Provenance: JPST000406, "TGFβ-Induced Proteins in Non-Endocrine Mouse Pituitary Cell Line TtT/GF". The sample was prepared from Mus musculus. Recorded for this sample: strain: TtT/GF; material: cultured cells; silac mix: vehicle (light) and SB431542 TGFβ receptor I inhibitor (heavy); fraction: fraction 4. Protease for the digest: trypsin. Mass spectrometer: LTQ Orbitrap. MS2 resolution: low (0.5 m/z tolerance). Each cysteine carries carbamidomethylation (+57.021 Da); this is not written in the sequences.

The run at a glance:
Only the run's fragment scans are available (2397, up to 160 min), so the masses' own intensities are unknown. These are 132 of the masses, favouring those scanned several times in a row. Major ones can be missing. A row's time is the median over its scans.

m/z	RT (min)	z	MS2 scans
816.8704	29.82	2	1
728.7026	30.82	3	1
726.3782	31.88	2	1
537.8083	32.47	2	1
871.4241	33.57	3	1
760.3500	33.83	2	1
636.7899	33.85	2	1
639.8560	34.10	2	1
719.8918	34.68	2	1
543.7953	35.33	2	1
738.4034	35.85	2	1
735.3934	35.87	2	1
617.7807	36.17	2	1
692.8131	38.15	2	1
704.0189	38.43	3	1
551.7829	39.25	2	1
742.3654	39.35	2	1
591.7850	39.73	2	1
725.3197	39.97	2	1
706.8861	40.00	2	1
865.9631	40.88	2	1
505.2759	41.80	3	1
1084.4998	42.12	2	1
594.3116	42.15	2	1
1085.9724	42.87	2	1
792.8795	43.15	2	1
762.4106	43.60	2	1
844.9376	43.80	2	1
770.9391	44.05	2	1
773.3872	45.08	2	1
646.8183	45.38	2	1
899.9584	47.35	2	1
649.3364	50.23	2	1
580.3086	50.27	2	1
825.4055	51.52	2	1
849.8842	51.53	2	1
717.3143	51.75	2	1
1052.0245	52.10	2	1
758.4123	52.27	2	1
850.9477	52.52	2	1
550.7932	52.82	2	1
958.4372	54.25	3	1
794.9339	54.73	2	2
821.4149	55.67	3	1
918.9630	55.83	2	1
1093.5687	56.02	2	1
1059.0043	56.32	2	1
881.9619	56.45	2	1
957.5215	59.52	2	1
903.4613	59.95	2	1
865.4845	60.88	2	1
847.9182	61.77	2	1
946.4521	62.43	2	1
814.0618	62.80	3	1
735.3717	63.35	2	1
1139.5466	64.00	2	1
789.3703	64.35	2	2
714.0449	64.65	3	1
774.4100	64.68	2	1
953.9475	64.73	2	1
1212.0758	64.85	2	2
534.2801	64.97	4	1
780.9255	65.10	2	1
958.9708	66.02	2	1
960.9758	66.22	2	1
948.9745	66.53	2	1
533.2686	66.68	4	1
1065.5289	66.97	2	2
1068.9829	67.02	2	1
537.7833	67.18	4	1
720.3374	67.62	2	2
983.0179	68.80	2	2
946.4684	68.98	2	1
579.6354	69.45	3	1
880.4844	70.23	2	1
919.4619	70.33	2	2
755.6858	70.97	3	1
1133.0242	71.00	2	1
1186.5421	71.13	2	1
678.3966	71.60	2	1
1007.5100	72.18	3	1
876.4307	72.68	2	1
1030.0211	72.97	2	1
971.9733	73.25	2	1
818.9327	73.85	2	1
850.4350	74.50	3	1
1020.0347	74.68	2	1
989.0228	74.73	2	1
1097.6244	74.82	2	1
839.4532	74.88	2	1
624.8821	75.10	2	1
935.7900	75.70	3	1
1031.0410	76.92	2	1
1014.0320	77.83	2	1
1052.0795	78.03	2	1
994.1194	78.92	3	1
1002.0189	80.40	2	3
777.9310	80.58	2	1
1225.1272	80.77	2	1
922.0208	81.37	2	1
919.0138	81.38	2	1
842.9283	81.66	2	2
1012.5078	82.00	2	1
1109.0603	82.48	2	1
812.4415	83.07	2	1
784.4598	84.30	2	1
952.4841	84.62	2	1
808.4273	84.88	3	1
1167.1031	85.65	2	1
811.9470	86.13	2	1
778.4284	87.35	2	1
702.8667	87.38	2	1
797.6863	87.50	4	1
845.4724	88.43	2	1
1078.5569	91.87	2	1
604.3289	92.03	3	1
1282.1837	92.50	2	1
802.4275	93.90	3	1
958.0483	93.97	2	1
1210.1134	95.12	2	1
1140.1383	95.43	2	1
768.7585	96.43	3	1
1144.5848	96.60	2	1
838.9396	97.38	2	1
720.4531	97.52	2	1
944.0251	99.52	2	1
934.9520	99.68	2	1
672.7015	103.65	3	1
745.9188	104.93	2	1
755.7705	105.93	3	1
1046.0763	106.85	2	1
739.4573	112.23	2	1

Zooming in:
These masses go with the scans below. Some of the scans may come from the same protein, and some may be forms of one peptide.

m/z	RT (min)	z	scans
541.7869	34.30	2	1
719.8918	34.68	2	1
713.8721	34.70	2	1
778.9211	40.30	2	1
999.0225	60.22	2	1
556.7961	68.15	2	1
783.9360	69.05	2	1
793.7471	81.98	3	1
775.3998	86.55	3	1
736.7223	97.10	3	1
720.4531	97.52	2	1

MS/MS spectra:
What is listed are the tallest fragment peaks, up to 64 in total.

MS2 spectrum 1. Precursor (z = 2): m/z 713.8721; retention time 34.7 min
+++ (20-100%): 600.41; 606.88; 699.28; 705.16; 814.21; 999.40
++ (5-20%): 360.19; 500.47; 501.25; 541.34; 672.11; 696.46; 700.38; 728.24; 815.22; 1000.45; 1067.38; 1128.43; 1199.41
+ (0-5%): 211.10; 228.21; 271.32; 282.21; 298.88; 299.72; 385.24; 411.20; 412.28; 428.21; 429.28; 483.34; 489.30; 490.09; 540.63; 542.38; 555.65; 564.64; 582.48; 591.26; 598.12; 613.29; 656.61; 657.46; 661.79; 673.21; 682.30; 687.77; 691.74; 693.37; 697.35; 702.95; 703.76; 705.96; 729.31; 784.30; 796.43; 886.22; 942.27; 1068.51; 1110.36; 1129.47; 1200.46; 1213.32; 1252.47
Putative peptide: NIAEGKDPLEGQR (prob. 99%)
Fragment annotation: {"699.28": "y_6", "705.16": "parent-H2O++", "600.41": "y_11++", "999.40": "y_9", "814.21": "y_7", "700.38": "y_6 M+1", "500.47": "y_9++", "728.24": "b_7", "360.19": "y_3", "1199.41": "y_11", "1000.45": "y_9 M+1", "1067.38": "b_10", "815.22": "y_7 M+1", "1128.43": "y_10", "942.27": "y_8", "489.30": "y_4", "729.31": "b_7 M+1", "1129.47": "y_10 M+1", "298.88": "b_3", "428.21": "b_4", "1200.46": "y_11 M+1", "228.21": "b_2", "613.29": "b_6", "282.21": "b_3-NH3", "1068.51": "b_10 M+1"}

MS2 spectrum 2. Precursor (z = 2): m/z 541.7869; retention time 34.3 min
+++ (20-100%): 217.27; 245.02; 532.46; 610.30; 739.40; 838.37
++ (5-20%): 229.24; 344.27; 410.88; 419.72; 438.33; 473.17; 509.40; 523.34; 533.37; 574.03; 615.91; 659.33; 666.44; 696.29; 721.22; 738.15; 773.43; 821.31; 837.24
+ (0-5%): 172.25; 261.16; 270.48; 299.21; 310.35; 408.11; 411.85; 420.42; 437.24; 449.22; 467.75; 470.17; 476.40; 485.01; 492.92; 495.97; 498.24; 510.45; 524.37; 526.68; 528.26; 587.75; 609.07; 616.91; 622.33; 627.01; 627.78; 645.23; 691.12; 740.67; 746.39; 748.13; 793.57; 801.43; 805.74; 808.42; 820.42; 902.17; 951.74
Putative peptide: MLVETAQER[+6.0201] (prob. 99%)
Fragment annotation: {"838.37": "y_7", "739.40": "y_6", "532.46": "parent-H2O++", "610.30": "y_5", "245.02": "b_2", "217.27": "a_2", "509.40": "y_4", "438.33": "y_3", "410.88": "y_7-H2O++", "344.27": "b_3", "473.17": "b_4", "773.43": "b_7", "820.42": "y_7-H2O", "310.35": "y_2", "510.45": "y_4 M+1", "645.23": "b_6"}

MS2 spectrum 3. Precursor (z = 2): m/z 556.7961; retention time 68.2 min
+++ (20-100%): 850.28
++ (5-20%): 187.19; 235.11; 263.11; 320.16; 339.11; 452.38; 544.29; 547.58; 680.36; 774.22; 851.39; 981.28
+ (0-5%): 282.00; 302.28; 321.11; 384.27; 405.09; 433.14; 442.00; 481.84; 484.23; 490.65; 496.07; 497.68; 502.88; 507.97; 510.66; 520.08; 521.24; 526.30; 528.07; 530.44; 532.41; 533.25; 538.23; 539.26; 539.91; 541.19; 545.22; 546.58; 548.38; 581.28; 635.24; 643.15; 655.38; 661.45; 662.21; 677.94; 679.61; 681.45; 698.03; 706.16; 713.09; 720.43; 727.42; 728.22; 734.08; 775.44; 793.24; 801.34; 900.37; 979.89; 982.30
Putative peptide: MMGLEVLGEK[+6.0201] (prob. 99%)
Fragment annotation: {"850.28": "y_8", "680.36": "y_6", "547.58": "parent-H2O++", "851.39": "y_8 M+1", "235.11": "a_2", "263.11": "b_2", "981.28": "y_9", "544.29": "b_5-H2O", "339.11": "y_3", "774.22": "b_7", "452.38": "y_4", "320.16": "b_3", "405.09": "a_4", "681.45": "y_6 M+1", "982.30": "y_9 M+1", "433.14": "b_4", "545.22": "b_5-H2O M+1"}

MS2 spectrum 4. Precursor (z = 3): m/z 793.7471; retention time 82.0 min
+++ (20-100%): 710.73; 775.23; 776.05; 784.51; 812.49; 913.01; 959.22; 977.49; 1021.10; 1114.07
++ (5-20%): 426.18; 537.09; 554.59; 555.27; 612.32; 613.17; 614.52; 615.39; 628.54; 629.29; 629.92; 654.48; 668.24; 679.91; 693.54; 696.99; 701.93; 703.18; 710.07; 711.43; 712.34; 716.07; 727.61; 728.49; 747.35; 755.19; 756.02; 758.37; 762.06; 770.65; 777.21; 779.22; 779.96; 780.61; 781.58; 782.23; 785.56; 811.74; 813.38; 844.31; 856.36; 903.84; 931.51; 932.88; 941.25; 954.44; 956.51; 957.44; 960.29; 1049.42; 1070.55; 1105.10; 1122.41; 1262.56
Putative peptide: GPLLHISPAEELYFGSIESGEK[+6.0201] (prob. 99%)
Fragment annotation: {"784.51": "b_14++", "1114.07": "b_21++", "977.49": "b_18++", "959.22": "y_9", "913.01": "b_17++", "775.23": "b_14-H2O++ or y_21+++", "710.73": "b_13++", "1021.10": "b_19++", "812.49": "y_8", "903.84": "b_17-H2O++", "1105.10": "b_21-H2O++", "629.29": "b_12++", "668.24": "y_6", "856.36": "b_16++", "755.19": "y_7", "813.38": "y_8 M+1", "555.27": "y_5", "1122.41": "y_10", "701.93": "b_13-H2O++", "426.18": "y_4", "1049.42": "b_20++", "537.09": "y_5-H2O", "747.35": "y_13++", "756.02": "y_7 M+1", "960.29": "y_9 M+1", "931.51": "y_17++"}

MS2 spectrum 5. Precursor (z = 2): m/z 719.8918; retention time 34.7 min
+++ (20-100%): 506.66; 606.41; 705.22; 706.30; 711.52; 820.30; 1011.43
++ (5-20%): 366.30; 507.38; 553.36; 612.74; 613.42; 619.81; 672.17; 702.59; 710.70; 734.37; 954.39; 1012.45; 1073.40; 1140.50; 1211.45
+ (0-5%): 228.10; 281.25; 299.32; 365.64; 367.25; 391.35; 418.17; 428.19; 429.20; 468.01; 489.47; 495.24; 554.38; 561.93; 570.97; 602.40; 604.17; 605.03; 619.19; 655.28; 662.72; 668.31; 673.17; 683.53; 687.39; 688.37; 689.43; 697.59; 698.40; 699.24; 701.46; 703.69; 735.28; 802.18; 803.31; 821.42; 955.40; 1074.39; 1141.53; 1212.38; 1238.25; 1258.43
Against scan 1, this peptide measures about 12.04 Da heavier. Shared peaks include scan 1's b_2 and b_4. Shifted by that mass, divided by the ion's charge: that scan's y_8 to 954.39, y_9 to 1011.43, y_9++ to 506.66, y_10 to 1140.50, y_11 to 1211.45.
Putative peptide: NIAEGK[+6.0201]DPLEGQR[+6.0201] (prob. 99%)
Fragment annotation: {"705.22": "y_6", "606.41": "y_11++", "706.30": "y_6 M+1", "1011.43": "y_9", "506.66": "y_9++", "820.30": "y_7", "710.70": "parent-H2O++", "1211.45": "y_11", "734.37": "b_7", "366.30": "y_3", "1012.45": "y_9 M+1", "1140.50": "y_10", "1073.40": "b_10", "954.39": "y_8", "570.97": "y_10++", "1212.38": "y_11 M+1", "821.42": "y_7 M+1", "495.24": "y_4", "1074.39": "b_10 M+1", "428.19": "b_4", "228.10": "b_2", "662.72": "y_12++", "735.28": "b_7 M+1", "1141.53": "y_10 M+1", "468.01": "b_5-NH3", "687.39": "y_6-H2O", "955.40": "y_8 M+1", "619.19": "b_6", "367.25": "y_3 M+1"}

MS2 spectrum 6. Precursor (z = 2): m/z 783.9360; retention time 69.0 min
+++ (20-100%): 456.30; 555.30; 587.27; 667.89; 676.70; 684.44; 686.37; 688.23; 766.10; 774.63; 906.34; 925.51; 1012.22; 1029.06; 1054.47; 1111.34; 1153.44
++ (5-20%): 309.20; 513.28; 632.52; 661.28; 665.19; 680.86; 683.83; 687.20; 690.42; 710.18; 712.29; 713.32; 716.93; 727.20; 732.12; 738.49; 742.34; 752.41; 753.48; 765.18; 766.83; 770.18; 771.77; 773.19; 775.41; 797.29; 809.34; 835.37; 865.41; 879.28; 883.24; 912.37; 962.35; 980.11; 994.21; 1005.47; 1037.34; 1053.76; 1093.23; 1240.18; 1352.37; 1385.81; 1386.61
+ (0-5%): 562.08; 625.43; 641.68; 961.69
Putative peptide: LTAQVEQLEVFQR[+6.0201] (prob. 99%)
Fragment annotation: {"676.70": "y_11++", "456.30": "y_3", "1054.47": "y_8", "684.44": "y_5", "555.30": "y_4", "1111.34": "b_10", "774.63": "parent-H2O++", "1012.22": "b_9", "925.51": "y_7", "1153.44": "y_9", "667.89": "y_11-H2O++", "797.29": "y_6", "883.24": "b_8", "865.41": "b_8-H2O", "309.20": "y_2", "513.28": "b_5", "1386.61": "b_12", "770.18": "b_7", "752.41": "b_7-H2O", "742.34": "a_7", "625.43": "b_6-NH3"}

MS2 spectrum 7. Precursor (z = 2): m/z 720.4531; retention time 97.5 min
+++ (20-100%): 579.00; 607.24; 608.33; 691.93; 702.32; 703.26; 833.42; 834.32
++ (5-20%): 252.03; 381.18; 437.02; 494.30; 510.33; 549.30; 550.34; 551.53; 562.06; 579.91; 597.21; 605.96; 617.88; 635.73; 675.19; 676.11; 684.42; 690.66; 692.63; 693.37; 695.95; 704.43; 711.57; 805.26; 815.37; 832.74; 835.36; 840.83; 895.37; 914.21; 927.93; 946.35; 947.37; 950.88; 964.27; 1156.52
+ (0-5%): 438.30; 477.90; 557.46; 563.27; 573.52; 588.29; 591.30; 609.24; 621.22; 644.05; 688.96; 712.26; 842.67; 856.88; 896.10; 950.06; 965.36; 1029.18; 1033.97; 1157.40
Putative peptide: LGLPLLLLPEEAR[+6.0201] (prob. 98%)
Fragment annotation: {"607.24": "y_5", "579.00": "y_10++", "833.42": "y_7", "608.33": "y_5 M+1", "834.32": "y_7 M+1", "702.32": "y_6-H2O or b_7-H2O", "946.35": "y_8", "252.03": "y_2", "381.18": "y_3 or b_4", "510.33": "y_4", "494.30": "b_5", "1156.52": "y_10", "947.37": "y_8 M+1", "1157.40": "y_10 M+1"}

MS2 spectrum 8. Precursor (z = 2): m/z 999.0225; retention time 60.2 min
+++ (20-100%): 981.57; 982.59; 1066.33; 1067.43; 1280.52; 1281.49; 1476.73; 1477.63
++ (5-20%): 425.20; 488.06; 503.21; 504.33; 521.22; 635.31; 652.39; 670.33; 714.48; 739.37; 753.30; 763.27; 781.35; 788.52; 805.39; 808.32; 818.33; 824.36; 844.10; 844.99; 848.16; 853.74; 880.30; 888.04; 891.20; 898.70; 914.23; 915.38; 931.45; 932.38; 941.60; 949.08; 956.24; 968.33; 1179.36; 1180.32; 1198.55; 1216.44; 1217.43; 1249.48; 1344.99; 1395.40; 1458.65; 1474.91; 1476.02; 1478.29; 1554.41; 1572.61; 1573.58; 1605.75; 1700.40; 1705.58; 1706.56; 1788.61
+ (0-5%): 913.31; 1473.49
Putative peptide: YQTQPVTLGEVEQVQSGK[+6.0201] (prob. 99%)
Fragment annotation: {"1476.73": "y_14", "1066.33": "y_10", "1477.63": "y_14 M+1", "1067.43": "y_10 M+1", "1280.52": "y_12", "1179.36": "y_11", "880.30": "y_8", "781.35": "y_7", "739.37": "y_14++", "853.74": "y_16++", "931.45": "b_8", "1180.32": "y_11 M+1", "914.23": "b_8-NH3", "425.20": "y_4", "652.39": "y_6", "503.21": "b_4-H2O", "1705.58": "y_16", "818.33": "b_7", "1458.65": "y_14-H2O", "1216.44": "b_11", "915.38": "b_8-NH3 M+1", "1706.56": "y_16 M+1", "1572.61": "b_14", "1217.43": "b_11 M+1", "635.31": "y_6-NH3", "763.27": "y_7-H2O", "521.22": "b_4", "1198.55": "b_11-H2O", "913.31": "b_8-H2O", "1473.49": "b_13"}

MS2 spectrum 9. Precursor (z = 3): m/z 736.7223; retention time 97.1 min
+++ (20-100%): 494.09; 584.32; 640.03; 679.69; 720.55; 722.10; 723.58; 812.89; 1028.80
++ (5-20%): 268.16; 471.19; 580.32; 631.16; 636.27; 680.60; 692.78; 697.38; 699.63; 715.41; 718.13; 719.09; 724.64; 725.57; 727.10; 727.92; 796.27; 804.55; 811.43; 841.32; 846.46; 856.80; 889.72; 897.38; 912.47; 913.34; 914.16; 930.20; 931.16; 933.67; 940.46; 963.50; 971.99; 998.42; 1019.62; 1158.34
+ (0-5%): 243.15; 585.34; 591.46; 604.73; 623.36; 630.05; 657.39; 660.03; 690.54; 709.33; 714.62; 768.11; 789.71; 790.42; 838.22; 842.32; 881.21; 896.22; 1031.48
Putative peptide: VNESSLNWPQLENIGNFIK[+6.0201] (prob. 99%)
Fragment annotation: {"640.03": "y_11++", "812.89": "b_14++", "584.32": "y_5", "1028.80": "b_18++", "913.34": "b_8-NH3", "930.20": "b_8", "912.47": "b_8-H2O", "914.16": "b_8-NH3 M+1", "971.99": "b_17++", "931.16": "b_8 M+1", "933.67": "y_16++", "940.46": "y_8", "846.46": "y_14++", "1019.62": "b_18-H2O++", "841.32": "b_15++", "697.38": "y_6", "811.43": "y_7", "585.34": "y_5 M+1", "591.46": "y_10++"}

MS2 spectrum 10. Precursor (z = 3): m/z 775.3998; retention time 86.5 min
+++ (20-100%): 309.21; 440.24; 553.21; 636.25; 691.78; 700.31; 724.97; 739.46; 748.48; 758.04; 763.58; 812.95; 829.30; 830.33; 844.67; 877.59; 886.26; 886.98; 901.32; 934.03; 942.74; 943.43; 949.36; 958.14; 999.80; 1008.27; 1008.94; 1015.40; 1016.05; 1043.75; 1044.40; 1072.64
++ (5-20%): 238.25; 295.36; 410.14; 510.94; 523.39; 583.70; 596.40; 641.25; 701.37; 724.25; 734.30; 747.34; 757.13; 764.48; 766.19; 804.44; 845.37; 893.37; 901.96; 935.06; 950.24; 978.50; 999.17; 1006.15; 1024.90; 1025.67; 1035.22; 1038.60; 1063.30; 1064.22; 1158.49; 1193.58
Putative peptide: LR[+6.0201]PDVNSSYQDTLEFLMAGR[+6.0201] (prob. 99%)
Fragment annotation: {"943.43": "b_16++", "748.48": "b_13++", "440.24": "y_4", "829.30": "y_7", "1043.75": "y_9", "1044.40": "b_18++", "1008.27": "b_17++", "700.31": "y_6", "739.46": "b_13-H2O++", "934.03": "b_16-H2O++", "691.78": "b_12++", "886.26": "b_15++", "553.21": "y_5", "830.33": "y_7 M+1", "1072.64": "b_19++", "309.21": "y_3", "877.59": "b_15-H2O++", "1035.22": "b_18-H2O++", "583.70": "b_10++", "1158.49": "y_10", "238.25": "y_2", "1038.60": "b_9", "641.25": "b_11++", "1024.90": "y_18++"}

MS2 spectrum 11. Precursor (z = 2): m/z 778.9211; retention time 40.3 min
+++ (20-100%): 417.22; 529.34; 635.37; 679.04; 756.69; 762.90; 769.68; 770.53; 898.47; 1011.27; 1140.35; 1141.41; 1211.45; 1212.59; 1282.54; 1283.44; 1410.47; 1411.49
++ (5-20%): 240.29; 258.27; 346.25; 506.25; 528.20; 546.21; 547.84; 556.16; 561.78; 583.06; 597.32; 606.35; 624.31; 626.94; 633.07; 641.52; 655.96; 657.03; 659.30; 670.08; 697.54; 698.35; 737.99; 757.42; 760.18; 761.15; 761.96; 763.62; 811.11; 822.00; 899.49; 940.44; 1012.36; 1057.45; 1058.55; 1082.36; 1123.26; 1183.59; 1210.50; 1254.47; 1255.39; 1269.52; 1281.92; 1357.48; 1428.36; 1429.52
Putative peptide: TVSPDRLELEAAQK (prob. 99%)
Fragment annotation: {"1140.35": "b_10", "1282.54": "b_12", "679.04": "y_12++", "1141.41": "b_10 M+1", "417.22": "y_4", "1410.47": "b_13", "1211.45": "b_11", "1283.44": "b_12 M+1", "898.47": "b_8", "1411.49": "b_13 M+1", "529.34": "y_9++", "1011.27": "b_9", "769.68": "parent-H2O++", "1212.59": "b_11 M+1", "635.37": "y_11++", "1057.45": "y_9", "659.30": "y_6", "1012.36": "b_9 M+1", "899.49": "b_8 M+1", "1058.55": "y_9 M+1", "1254.47": "a_12", "1269.52": "y_11", "546.21": "y_5", "346.25": "y_3", "506.25": "b_9++", "528.20": "y_5-H2O", "606.35": "b_11++", "1183.59": "a_11"}

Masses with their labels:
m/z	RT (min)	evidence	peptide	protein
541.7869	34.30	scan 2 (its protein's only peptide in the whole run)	MLVETAQER[+6.0201]	Psen1 (or a close relative) (rests on one peptide)
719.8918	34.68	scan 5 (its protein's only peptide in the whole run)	NIAEGK[+6.0201]DPLEGQR[+6.0201]	Aip (rests on one peptide)
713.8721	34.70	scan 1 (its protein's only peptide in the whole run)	NIAEGKDPLEGQR	Aip (rests on one peptide)
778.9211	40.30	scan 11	TVSPDRLELEAAQK	Kpnb1
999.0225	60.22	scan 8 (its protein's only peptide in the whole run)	YQTQPVTLGEVEQVQSGK[+6.0201]	Svil (rests on one peptide)
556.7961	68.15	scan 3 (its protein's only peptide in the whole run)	MMGLEVLGEK[+6.0201]	Nsun2 (rests on one peptide)
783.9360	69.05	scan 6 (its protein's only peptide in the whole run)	LTAQVEQLEVFQR[+6.0201]	Numa1 (rests on one peptide)
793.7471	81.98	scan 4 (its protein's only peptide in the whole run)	GPLLHISPAEELYFGSIESGEK[+6.0201]	Mospd2 (rests on one peptide)
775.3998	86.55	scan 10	LR[+6.0201]PDVNSSYQDTLEFLMAGR[+6.0201]	Farp1
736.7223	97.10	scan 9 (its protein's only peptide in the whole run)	VNESSLNWPQLENIGNFIK[+6.0201]	Cnn3 (rests on one peptide)
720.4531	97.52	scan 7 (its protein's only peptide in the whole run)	LGLPLLLLPEEAR[+6.0201]	Tsen34 (rests on one peptide)